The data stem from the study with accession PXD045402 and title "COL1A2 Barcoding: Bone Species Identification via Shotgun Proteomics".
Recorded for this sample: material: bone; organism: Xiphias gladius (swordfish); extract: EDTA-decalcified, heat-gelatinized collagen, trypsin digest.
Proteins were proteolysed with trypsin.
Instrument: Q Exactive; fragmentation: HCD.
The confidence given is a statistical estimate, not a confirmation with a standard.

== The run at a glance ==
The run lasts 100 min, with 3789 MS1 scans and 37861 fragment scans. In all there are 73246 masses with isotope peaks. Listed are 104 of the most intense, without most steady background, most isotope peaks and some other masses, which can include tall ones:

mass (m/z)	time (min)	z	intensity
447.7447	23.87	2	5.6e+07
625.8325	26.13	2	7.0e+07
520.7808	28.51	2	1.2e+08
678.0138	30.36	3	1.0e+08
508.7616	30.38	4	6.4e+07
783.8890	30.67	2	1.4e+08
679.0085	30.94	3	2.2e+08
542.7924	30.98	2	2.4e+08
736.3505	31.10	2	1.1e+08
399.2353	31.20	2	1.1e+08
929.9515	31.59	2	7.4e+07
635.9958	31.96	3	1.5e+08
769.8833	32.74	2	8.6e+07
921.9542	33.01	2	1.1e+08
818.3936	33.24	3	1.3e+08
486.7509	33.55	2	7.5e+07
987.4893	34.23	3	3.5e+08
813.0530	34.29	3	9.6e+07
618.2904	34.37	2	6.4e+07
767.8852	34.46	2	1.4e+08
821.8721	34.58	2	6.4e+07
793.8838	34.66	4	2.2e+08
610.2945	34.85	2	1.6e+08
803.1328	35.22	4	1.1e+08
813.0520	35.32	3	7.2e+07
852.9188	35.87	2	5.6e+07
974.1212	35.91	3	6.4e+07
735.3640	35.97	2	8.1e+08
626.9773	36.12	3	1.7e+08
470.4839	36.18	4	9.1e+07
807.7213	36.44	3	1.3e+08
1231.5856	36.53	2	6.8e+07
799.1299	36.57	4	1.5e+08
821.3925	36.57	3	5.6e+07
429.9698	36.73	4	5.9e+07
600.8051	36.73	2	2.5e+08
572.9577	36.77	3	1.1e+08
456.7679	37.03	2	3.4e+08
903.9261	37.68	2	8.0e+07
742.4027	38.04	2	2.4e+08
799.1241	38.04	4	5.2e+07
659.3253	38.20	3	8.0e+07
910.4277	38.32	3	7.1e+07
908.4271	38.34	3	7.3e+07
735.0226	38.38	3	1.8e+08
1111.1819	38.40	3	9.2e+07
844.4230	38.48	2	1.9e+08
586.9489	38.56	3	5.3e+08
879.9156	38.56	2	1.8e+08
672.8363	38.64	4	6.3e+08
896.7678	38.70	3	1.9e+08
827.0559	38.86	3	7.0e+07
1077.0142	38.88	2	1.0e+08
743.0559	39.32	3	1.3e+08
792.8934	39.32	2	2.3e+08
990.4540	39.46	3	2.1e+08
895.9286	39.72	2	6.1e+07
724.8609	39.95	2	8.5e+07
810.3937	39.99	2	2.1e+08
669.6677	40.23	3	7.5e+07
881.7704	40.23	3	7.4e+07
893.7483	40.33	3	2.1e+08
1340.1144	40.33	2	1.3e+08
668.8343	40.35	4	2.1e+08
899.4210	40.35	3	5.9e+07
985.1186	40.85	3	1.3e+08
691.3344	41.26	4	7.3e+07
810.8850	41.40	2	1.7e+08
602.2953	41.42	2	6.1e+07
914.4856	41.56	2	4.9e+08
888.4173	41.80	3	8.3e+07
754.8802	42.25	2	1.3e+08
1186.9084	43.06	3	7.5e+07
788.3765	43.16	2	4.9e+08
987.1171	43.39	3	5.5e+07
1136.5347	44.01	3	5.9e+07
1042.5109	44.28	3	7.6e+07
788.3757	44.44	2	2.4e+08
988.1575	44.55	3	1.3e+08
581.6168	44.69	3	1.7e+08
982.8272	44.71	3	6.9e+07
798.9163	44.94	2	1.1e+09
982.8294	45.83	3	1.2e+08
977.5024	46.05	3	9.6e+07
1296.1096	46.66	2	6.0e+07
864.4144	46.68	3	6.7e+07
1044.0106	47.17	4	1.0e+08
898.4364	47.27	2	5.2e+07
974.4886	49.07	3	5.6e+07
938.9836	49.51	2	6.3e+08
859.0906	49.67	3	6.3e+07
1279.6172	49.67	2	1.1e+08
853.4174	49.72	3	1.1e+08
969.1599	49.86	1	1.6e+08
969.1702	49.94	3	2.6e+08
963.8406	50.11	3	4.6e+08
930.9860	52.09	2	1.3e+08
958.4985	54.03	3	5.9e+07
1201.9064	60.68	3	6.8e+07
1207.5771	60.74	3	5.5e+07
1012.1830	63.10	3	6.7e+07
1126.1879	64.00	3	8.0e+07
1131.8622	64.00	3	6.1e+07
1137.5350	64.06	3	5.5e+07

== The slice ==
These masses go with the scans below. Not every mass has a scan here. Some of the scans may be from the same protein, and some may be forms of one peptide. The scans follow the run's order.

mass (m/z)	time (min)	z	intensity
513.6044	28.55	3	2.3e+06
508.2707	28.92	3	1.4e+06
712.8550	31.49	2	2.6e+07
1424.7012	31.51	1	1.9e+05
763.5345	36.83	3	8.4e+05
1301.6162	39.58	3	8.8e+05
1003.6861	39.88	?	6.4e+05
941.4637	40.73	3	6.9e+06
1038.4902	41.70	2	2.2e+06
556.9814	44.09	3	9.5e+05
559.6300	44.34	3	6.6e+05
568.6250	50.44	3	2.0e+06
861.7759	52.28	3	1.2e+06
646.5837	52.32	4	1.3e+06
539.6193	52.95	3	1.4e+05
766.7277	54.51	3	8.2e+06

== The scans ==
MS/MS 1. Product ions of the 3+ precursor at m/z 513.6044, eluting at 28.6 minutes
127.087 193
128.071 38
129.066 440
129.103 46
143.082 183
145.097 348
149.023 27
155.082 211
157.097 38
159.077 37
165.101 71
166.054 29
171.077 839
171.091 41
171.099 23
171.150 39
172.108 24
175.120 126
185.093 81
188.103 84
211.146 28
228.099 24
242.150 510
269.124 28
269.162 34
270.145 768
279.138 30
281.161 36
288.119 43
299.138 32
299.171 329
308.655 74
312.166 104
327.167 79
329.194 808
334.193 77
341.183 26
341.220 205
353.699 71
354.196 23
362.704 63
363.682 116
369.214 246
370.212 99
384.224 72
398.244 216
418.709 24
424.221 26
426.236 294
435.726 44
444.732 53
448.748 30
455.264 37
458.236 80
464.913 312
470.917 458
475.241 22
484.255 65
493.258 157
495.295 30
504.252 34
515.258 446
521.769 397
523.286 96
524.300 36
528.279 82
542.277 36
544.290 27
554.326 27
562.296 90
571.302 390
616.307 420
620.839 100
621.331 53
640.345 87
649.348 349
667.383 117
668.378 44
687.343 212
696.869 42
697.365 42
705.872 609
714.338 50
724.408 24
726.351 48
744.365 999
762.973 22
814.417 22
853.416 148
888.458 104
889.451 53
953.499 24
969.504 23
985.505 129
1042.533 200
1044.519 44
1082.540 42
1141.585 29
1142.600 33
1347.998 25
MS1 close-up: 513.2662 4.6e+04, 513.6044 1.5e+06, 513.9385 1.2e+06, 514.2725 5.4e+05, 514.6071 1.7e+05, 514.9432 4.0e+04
Peptide matches: not identified

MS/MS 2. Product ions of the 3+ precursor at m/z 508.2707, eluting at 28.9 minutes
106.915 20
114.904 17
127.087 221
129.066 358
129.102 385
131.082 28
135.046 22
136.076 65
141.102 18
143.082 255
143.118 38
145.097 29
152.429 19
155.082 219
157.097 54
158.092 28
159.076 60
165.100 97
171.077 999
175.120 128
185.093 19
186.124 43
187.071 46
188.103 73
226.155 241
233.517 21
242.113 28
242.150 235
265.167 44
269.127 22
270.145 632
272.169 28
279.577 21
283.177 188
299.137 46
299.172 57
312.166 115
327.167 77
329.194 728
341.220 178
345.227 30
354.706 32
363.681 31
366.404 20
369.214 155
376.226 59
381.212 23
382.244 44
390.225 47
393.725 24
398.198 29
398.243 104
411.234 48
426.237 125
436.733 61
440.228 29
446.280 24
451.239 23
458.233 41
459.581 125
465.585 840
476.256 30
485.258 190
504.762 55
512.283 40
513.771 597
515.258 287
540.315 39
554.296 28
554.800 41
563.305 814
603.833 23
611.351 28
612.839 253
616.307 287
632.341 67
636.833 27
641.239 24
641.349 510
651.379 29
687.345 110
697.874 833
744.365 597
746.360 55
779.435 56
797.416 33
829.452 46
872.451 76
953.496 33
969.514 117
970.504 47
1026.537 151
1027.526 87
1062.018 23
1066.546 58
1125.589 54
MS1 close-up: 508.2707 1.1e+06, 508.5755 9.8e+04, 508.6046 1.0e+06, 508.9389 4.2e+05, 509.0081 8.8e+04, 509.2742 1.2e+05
Peptide matches: {"GGP[Oxidation]GIVGPKGATGEPGR": "65%"}
Source protein: Collagen, type I, alpha 1a (A0A8C2KQK7, Cyprinus carpio), if the peptide is right
Fragment assignments: 563.305 is y12^2+, 329.194 is y3, 513.771 is y11^2+, 744.365 is y8, 515.258 is y5, 616.307 is y6, 485.258 is y10^2+, 283.177 is internal GPK, 1026.537 is y11, 175.120 is y1, 969.514 is y10, 312.166 is y3-NH3, 687.345 is y7, 165.100 is y3^2+, 872.451 is y9, 436.733 is y9^2+, 779.435 is b9, 504.762 is y11-H2O^2+, 1125.589 is y12, 390.225 is b9^2+, 382.244 is internal VGPK, 458.233 is y4, 554.800 is y12-NH3^2+, 512.283 is internal PKGATG, 363.681 is y8-H2O^2+, 476.256 is y10-H2O^2+, 398.198 is b5, 440.228 is y4-H2O, 158.092 is y1-NH3, 554.296 is b7

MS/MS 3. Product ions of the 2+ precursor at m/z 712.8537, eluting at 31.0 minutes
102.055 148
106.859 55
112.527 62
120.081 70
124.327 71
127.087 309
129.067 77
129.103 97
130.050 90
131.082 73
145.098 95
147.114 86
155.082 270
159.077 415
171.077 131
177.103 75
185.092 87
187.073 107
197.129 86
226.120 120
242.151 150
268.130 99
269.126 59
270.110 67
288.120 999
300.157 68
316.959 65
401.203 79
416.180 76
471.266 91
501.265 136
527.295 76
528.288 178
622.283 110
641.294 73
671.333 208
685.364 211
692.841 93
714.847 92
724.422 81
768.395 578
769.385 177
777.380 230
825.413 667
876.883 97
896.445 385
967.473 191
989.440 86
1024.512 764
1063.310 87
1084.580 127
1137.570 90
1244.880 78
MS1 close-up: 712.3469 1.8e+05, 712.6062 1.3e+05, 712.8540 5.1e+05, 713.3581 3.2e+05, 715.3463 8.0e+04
Peptide matches: {"TGEIGAAGPP[Oxidation]GAPGEK": "60%", "TGEIGAAGPPGAP[Oxidation]GEK": "10%"}
Same sequence; the site is what is uncertain.
Source protein: Collagen, type I, alpha 1a (A0A8C2KQK7, Cyprinus carpio), if the peptide is right
Fragment assignments, assuming the first: 288.120 is b3, 1024.512 is y12, 825.413 is y9, 768.395 is y8, 159.077 is b2, 896.445 is y10, 127.087 is internal GP-CO, 155.082 is internal GP, 671.333 is y7, 967.473 is y11, 242.151 is internal IGA, 102.055 is E immonium, 501.265 is y5, 171.077 is internal P[Oxidation]G, 226.120 is internal AGP, 187.073 is internal GE, 268.130 is internal GPP[Oxidation], 129.103 is y1-H2O, 1137.570 is y13, 147.114 is y1, 401.203 is b4, 129.067 is internal GA, 131.082 is a2, 300.157 is internal GEI, 270.110 is b3-H2O

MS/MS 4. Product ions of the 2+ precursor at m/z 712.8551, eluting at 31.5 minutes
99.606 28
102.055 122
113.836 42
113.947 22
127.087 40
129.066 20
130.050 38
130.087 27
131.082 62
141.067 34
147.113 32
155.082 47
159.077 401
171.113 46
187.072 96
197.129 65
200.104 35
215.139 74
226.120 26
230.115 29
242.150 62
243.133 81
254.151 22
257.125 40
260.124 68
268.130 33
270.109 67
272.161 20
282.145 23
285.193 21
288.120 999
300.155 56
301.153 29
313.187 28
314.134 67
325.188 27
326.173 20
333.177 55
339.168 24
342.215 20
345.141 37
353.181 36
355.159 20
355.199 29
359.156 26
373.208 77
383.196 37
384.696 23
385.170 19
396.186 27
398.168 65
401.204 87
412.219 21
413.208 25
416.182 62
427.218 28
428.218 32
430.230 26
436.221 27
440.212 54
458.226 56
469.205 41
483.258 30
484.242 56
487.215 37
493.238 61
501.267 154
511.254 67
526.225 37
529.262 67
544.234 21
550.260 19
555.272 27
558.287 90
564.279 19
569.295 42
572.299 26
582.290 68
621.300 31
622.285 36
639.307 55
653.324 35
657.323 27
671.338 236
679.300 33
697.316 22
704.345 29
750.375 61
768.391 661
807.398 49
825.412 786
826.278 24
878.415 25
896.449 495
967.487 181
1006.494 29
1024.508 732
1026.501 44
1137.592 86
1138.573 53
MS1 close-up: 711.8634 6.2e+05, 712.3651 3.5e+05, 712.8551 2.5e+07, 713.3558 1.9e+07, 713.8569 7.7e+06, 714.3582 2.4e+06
Peptide matches: {"TGEIGAAGPP[Oxidation]GAPGEK": "90%"}
Source protein: Collagen, type I, alpha 1a (A0A8C2KQK7, Cyprinus carpio)
Fragment assignments: 288.120 is b3, 825.412 is y9, 1024.508 is y12, 768.391 is y8, 896.449 is y10, 159.077 is b2, 671.338 is y7, 967.487 is y11, 501.267 is y5, 102.055 is E immonium, 187.072 is internal GE, 558.287 is y6, 401.204 is b4, 1137.592 is y13, 243.133 is internal EI, 373.208 is a4, 215.139 is internal EI-CO, 260.124 is a3, 582.290 is b7-H2O, 270.109 is b3-H2O, 529.262 is b6, 511.254 is b6-H2O, 131.082 is a2, 242.150 is internal IGA, 493.238 is internal PP[Oxidation]GAPG, 750.375 is y8-H2O, 300.155 is internal GEI, 458.226 is b5, 484.242 is y11^2+, 333.177 is y3, 639.307 is b8-H2O, 440.212 is b5-H2O, 807.398 is y9-H2O, 155.082 is internal GP, 171.113 is internal IG, 569.295 is y13^2+, 127.087 is internal GP-CO, 257.125 is internal GAAG, 383.196 is b4-H2O, 653.324 is y7-H2O, 200.104 is internal GAA, 141.067 is b2-H2O, 268.130 is internal GPP[Oxidation], 147.113 is y1, 483.258 is y5-H2O, 704.345 is precursor-NH3^2+, 1006.494 is y12-H2O, 313.187 is internal IGAA, 657.323 is b8, 436.221 is internal PP[Oxidation]GAP, 396.186 is internal P[Oxidation]GAPG, 130.087 is y1-NH3, 430.230 is y4, 226.120 is internal AGP, 413.208 is y9^2+, 339.168 is internal AGPP[Oxidation], 282.145 is internal GEI-H2O, 384.696 is y8^2+, 412.219 is y4-H2O, 129.066 is internal GA, 355.159 is internal APGE

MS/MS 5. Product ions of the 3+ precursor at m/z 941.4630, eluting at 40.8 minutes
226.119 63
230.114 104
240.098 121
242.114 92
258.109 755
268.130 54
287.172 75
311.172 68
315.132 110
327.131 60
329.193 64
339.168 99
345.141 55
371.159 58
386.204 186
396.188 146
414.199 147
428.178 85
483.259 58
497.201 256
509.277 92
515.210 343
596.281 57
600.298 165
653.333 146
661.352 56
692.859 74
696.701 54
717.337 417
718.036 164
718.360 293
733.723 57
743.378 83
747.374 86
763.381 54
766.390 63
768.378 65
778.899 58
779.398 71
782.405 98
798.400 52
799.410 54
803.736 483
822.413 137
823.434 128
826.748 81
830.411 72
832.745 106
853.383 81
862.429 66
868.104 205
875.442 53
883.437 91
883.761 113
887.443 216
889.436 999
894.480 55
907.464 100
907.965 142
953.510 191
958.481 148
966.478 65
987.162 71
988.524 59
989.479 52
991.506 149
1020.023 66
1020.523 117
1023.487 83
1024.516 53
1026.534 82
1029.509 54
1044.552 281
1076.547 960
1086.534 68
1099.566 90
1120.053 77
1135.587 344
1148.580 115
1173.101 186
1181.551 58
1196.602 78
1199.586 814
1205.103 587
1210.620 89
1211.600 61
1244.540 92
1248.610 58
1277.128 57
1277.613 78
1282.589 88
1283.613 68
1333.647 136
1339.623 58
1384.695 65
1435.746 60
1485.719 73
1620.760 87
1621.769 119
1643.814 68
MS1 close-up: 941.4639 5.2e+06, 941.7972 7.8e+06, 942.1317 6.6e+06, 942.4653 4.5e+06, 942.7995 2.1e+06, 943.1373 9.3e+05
Peptide matches: {"GMP[Oxidation]GPAGSP[Oxidation]GPAGISATGKPGSAGLP[Oxidation]GAM[Oxidation]GPR": "30%"}
Source protein: Collagen, type X, alpha 1a (A0A8C2DSG9, Cyprinus carpio), if the peptide is right
Fragment assignments: 889.436 is b21^2+, 1076.547 is y24^2+, 1199.586 is y13, 258.109 is internal GSP[Oxidation], 717.337 is y7, 1135.587 is y13-CH4SO, 1044.552 is y24-CH4SO^2+, 887.443 is y9, 600.298 is y13^2+, 991.506 is y22^2+, 958.481 is y10, 396.188 is internal P[Oxidation]GPAG, 907.965 is y20^2+ 13C, 822.413 is y18^2+, 240.098 is internal GSP[Oxidation]-H2O, 1020.523 is y23^2+ 13C, 1148.580 is y26^2+, 315.132 is internal GSP[Oxidation]G, 230.114 is internal ATG, 907.464 is y20^2+, 339.168 is internal P[Oxidation]GPA, 242.114 is internal PGS, 743.378 is y16^2+, 1120.053 is y25^2+, 287.172 is internal TGK, 692.859 is y15^2+, 830.411 is y8, 779.398 is y17^2+ 13C, 1643.814 is y18, 1020.023 is y23^2+, 1384.695 is y15, 329.193 is y3, 226.119 is internal GPA, 778.899 is y17^2+, 483.259 is internal PGSAGL, 894.480 is y10-CH4SO, 268.130 is internal P[Oxidation]GP

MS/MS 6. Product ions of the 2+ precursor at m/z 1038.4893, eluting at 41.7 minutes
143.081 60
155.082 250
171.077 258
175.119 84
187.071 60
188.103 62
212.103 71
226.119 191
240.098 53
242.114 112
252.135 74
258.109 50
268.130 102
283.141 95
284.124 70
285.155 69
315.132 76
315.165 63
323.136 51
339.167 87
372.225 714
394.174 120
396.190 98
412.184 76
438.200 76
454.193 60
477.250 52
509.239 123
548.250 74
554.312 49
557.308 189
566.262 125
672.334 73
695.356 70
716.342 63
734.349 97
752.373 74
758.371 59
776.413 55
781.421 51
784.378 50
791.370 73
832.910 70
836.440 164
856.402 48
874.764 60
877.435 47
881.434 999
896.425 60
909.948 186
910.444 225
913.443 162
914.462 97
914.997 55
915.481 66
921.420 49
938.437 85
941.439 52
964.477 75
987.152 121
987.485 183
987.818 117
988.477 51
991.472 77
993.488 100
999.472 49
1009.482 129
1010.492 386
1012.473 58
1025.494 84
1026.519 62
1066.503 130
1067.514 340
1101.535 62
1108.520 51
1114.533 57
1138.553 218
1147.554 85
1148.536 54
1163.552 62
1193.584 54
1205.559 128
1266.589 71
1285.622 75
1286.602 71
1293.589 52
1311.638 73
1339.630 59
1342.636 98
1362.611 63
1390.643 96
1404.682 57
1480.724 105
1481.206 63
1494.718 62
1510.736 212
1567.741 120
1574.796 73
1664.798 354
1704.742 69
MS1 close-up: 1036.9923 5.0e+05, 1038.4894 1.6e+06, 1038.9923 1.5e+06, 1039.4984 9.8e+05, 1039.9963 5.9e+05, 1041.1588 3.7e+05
Peptide matches: {"GEAGPPGPAGFAGPP[Oxidation]GADGQPGAK": "70%"}
Source protein: Collagen alpha-1(I) chain (Col1a1, P11087, Mus musculus), if the peptide is right
Fragment assignments: 881.434 is y20^2+, 372.225 is y4, 1010.492 is y11, 1664.798 is y19, 1067.514 is y12, 171.077 is internal P[Oxidation]G, 155.082 is internal GP, 910.444 is a11, 1138.553 is y13, 1510.736 is y17, 226.119 is internal QP, 557.308 is y6, 909.948 is y21^2+, 913.443 is y10, 1066.503 is b13, 1009.482 is b12, 566.262 is b7, 509.239 is b6, 1567.741 is y18, 394.174 is b5-H2O, 242.114 is internal P[Oxidation]GA, 268.130 is internal GPP[Oxidation], 1342.636 is y15, 734.349 is b9, 283.141 is internal GQP, 339.167 is internal AGPP[Oxidation], 938.437 is b11, 991.472 is b12-H2O, 315.132 is b4, 412.184 is b5, 1285.622 is y14, 252.135 is internal GPP, 548.250 is b7-H2O, 791.370 is b10, 672.334 is y7, 832.910 is y19^2+, 1704.742 is b20, 716.342 is b9-H2O, 1163.552 is b14, 143.081 is internal P[Oxidation]G-CO, 896.425 is y10-NH3, 187.071 is b2, 454.193 is internal PP[Oxidation]GAD, 1404.682 is b17, 240.098 is b3-H2O, 477.250 is internal PPGPAG, 784.378 is y18^2+, 258.109 is b3

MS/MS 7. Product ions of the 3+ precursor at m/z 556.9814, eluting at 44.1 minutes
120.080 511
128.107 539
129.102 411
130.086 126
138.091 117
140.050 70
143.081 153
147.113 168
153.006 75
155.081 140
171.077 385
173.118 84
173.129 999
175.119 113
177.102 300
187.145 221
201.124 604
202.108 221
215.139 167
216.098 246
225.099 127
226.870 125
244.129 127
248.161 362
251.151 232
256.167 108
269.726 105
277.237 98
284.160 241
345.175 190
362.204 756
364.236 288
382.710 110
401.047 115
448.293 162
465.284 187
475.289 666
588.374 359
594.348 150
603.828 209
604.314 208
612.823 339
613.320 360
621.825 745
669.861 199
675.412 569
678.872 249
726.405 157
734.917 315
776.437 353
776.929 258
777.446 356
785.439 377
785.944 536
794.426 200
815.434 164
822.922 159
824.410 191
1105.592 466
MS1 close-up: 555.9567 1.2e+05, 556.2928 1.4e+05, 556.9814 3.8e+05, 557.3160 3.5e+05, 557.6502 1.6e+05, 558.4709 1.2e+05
Peptide matches: {"VTLLHSQNTSLINTK": "99%"}
Source protein: Myosin, heavy chain b (A0A8C1L169, Cyprinus carpio)
Fragment assignments: 173.129 is a2, 362.204 is y3, 621.825 is y11^2+, 475.289 is y4, 201.124 is b2, 675.412 is y6, 785.944 is y14^2+ 13C, 1105.592 is y10, 129.102 is y1-H2O, 785.439 is y14^2+, 248.161 is y2, 613.320 is y11-NH3^2+, 588.374 is y5, 612.823 is y11-H2O^2+, 734.917 is y13^2+, 364.236 is internal LLH, 776.929 is y14-NH3^2+, 216.098 is internal SQ, 251.151 is internal LH, 187.145 is internal TL-CO, 669.861 is y12-NH3^2+, 345.175 is y3-NH3, 465.284 is internal TLLH, 147.113 is y1, 215.139 is internal TL, 726.405 is y13-NH3^2+, 225.099 is internal HS, 130.086 is y1-NH3

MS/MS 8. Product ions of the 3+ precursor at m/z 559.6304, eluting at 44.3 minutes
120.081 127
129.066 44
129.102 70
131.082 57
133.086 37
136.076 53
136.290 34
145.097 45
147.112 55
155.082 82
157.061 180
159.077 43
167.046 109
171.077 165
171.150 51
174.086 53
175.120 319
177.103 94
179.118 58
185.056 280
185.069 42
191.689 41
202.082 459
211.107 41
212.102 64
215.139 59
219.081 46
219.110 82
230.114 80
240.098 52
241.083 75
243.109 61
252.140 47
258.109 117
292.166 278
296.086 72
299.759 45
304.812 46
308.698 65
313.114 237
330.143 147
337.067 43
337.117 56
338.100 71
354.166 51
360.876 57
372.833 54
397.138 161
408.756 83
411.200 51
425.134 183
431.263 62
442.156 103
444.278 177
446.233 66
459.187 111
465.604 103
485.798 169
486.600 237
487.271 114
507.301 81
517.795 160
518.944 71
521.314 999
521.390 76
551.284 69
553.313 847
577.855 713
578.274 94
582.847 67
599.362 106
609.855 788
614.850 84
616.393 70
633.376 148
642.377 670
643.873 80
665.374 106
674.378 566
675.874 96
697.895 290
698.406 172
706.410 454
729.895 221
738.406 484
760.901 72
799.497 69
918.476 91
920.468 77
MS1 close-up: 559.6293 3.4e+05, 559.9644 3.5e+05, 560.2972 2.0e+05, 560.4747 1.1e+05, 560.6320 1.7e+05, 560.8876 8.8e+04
Peptide matches: {"SNQEIAM[Oxidation]ATVTALRR": "99%"}
Source protein: Fructose-bisphosphate aldolase (A0A3B4VNN2, Seriola dumerili)
Fragment assignments: 521.314 is y10-CH4SO^2+, 553.313 is y10^2+, 609.855 is y11^2+, 577.855 is y11-CH4SO^2+, 642.377 is y12-CH4SO^2+, 674.378 is y12^2+, 738.406 is y13^2+, 202.082 is b2, 706.410 is y13-CH4SO^2+, 175.120 is y1, 185.056 is b2-NH3, 313.114 is b3-NH3, 729.895 is y13-NH3^2+, 444.278 is y8^2+, 485.798 is y9-CH4SO^2+, 517.795 is y9^2+, 330.143 is b3, 459.187 is b4, 665.374 is y12-H2O^2+, 599.362 is y5-NH3, 442.156 is b4-NH3, 408.756 is y7^2+, 616.393 is y5, 308.698 is y5^2+, 174.086 is a2

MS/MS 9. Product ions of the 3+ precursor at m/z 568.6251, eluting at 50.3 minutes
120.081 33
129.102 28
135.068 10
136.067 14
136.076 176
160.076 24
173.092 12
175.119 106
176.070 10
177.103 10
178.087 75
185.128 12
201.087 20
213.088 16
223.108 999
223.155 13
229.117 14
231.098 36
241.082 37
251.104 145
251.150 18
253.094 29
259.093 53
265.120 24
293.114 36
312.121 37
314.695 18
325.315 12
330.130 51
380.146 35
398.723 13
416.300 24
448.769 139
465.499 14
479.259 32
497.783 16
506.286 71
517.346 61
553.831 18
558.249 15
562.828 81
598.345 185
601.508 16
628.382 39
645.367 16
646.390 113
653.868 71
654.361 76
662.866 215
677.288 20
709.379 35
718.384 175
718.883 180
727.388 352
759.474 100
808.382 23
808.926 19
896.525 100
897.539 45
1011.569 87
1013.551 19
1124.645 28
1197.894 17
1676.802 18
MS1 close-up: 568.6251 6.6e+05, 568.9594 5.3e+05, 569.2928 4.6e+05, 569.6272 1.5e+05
Peptide matches: {"SYEEALDHLETLKR": "99%"}
Source protein: Myosin, heavy chain b (A0A8C1L169, Cyprinus carpio)
Fragment assignments: 223.108 is a2, 727.388 is y12^2+, 662.866 is y11^2+, 598.345 is y10^2+, 718.883 is y12-H2O^2+ 13C, 136.076 is Y immonium, 718.384 is y12-H2O^2+, 251.104 is b2, 448.769 is y7^2+, 646.390 is y5, 175.119 is y1, 759.474 is y6, 1011.569 is y8, 562.828 is y9^2+, 506.286 is y8^2+, 517.346 is y4, 259.093 is internal EE, 330.130 is internal EEA, 628.382 is y5-H2O, 312.121 is internal EEA-H2O, 241.082 is internal EE-H2O, 293.114 is internal YE, 231.098 is internal ET, 380.146 is b3, 479.259 is internal LDHL, 253.094 is internal DH, 1124.645 is y9, 416.300 is y3, 265.120 is internal YE-CO, 201.087 is internal EA, 808.926 is y13^2+, 314.695 is y5-H2O^2+, 251.150 is internal HL, 213.088 is internal ET-H2O, 229.117 is internal LD, 223.155 is internal HL-CO, 185.128 is internal AL, 173.092 is internal EA-CO

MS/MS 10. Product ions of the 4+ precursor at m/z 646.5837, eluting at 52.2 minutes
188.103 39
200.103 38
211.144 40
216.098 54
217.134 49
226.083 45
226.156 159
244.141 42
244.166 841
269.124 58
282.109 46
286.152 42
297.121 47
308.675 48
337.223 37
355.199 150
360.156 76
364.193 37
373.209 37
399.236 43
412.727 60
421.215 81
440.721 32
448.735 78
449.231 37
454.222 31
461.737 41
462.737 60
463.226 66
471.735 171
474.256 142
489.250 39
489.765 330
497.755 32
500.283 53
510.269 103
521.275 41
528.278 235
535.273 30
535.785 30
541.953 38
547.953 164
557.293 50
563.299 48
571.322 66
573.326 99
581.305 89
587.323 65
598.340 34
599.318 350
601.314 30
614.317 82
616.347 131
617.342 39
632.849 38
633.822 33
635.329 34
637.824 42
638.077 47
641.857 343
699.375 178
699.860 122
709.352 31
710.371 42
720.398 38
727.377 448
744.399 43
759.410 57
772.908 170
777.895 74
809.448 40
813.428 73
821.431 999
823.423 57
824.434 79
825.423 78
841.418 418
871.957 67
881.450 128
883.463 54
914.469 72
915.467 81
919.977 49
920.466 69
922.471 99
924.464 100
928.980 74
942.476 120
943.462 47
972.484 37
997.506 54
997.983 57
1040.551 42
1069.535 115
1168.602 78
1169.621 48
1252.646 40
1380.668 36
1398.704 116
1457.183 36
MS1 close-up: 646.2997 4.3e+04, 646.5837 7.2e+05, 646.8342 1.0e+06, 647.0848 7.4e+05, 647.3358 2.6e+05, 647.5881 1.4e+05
Peptide matches: {"ERLEAQNKPFDAKTAYFVTEPK isolated at M+1": "60%", "ERLEAQN[Deamidated]KPFDAKTAYFVTEPK": "25%"}
The extra dalton could be deamidation or an isotope peak.
Source protein: Myosin, heavy chain b (A0A8C1L169, Cyprinus carpio)
Fragment assignments, assuming the first: 244.166 is y2, 727.377 is b6, 841.418 is b7, 599.318 is b5, 528.278 is b4, 226.156 is y2-H2O, 355.199 is y3-H2O, 474.256 is y4, 510.269 is b4-H2O, 573.326 is y5, 581.305 is y15^3+, 421.215 is b7^2+, 360.156 is internal PFD, 813.428 is a7, 571.322 is a5, 269.124 is b2-NH3, 883.463 is y7, 500.283 is a4, 919.977 is y16-NH3^2+, 399.236 is b3, 286.152 is b2, 720.398 is y6, 373.209 is y3, 364.193 is b6^2+

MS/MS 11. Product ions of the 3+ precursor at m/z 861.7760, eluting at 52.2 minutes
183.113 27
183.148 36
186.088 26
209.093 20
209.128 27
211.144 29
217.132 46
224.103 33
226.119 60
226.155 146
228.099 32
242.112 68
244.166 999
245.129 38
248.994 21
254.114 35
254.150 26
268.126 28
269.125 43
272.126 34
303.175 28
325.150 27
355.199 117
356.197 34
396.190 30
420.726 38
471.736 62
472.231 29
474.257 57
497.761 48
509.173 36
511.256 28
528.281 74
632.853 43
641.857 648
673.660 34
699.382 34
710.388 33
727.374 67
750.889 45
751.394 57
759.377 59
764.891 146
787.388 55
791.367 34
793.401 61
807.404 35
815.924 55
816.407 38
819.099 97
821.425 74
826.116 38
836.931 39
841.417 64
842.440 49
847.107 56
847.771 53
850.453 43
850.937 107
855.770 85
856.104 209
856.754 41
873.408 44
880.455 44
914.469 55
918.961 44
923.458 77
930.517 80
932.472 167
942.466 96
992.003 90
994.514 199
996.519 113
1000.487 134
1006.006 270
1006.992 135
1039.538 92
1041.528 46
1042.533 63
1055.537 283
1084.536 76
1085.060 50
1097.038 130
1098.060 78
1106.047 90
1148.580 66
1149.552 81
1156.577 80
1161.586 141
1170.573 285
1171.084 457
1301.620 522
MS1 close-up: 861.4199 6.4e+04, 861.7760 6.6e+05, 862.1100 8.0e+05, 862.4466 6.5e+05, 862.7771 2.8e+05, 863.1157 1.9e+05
Peptide matches: unknown

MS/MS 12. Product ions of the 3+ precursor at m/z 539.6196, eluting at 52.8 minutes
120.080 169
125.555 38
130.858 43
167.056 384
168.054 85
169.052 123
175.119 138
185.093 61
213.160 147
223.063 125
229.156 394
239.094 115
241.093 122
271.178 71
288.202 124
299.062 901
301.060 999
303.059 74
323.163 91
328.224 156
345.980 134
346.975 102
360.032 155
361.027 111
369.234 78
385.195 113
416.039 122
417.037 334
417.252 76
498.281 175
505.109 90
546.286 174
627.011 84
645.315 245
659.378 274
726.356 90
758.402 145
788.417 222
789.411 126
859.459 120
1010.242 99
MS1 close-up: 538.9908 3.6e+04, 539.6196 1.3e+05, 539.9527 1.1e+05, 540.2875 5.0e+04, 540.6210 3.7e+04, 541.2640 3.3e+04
Peptide matches: {"RNNLM[Oxidation]LAEIEELR": "90%"}
Fragment assignments: 659.378 is y5, 645.315 is b5, 788.417 is y6, 498.281 is b4, 546.286 is y4, 758.402 is b6, 175.119 is y1, 288.202 is y2, 859.459 is y7, 385.195 is b3, 323.163 is b5^2+, 417.252 is y3, 271.178 is y2-NH3

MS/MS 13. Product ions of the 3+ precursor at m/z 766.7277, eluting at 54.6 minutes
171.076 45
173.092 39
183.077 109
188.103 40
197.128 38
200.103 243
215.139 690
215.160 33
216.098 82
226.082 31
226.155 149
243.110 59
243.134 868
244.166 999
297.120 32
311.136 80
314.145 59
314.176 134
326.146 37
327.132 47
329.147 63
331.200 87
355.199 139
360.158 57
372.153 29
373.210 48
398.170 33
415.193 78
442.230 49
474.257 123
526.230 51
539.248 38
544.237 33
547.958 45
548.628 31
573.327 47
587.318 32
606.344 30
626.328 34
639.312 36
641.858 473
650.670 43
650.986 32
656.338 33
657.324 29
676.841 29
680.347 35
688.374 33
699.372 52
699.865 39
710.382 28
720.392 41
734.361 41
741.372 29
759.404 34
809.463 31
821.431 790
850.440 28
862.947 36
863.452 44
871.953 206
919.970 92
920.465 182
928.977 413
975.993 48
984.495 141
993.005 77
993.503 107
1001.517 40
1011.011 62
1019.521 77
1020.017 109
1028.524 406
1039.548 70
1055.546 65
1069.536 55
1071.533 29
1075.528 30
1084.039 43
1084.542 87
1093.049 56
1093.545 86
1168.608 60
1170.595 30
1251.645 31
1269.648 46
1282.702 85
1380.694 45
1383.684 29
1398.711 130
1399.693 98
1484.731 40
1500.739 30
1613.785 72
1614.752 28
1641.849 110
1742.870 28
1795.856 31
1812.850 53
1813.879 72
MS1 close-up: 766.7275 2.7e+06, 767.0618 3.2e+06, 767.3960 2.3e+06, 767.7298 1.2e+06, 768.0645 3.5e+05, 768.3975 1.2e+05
Peptide matches: not identified

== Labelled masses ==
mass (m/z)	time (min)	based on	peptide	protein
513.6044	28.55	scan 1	unassigned	-
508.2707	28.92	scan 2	GGP[Oxidation]GIVGPKGATGEPGR (uncertain)	Collagen, type I, alpha 1a (A0A8C2KQK7), if the peptide is right
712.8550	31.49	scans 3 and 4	TGEIGAAGPP[Oxidation]GAPGEK	Collagen, type I, alpha 1a (A0A8C2KQK7)
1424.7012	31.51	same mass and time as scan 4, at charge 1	TGEIGAAGPP[Oxidation]GAPGEK	Collagen, type I, alpha 1a (A0A8C2KQK7)
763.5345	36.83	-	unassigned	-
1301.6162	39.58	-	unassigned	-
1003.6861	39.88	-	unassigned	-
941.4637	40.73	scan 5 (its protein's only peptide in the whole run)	GMP[Oxidation]GPAGSP[Oxidation]GPAGISATGKPGSAGLP[Oxidation]GAM[Oxidation]GPR (only a guess)	Collagen, type X, alpha 1a (A0A8C2DSG9), if the peptide is right (rests on one peptide)
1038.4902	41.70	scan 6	GEAGPPGPAGFAGPP[Oxidation]GADGQPGAK (uncertain)	Col1a1, if the peptide is right
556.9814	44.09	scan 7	VTLLHSQNTSLINTK	Myosin, heavy chain b (A0A8C1L169)
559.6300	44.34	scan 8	SNQEIAM[Oxidation]ATVTALRR	Fructose-bisphosphate aldolase (A0A3B4VNN2)
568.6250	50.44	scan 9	SYEEALDHLETLKR	Myosin, heavy chain b (A0A8C1L169)
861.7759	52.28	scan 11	unassigned	-
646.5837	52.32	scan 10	ERLEAQNKPFDAKTAYFVTEPK isolated at M+1 (uncertain)	Myosin, heavy chain b (A0A8C1L169)
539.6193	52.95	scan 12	RNNLM[Oxidation]LAEIEELR	-
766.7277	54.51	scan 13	unassigned	-

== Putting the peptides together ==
- Scans 7, 9 and 10: 3 peptides of Myosin, heavy chain b (A0A8C1L169, Cyprinus carpio). These scans cover residues 23-44, 1489-1502 and 1715-1729 of its 1987 residues.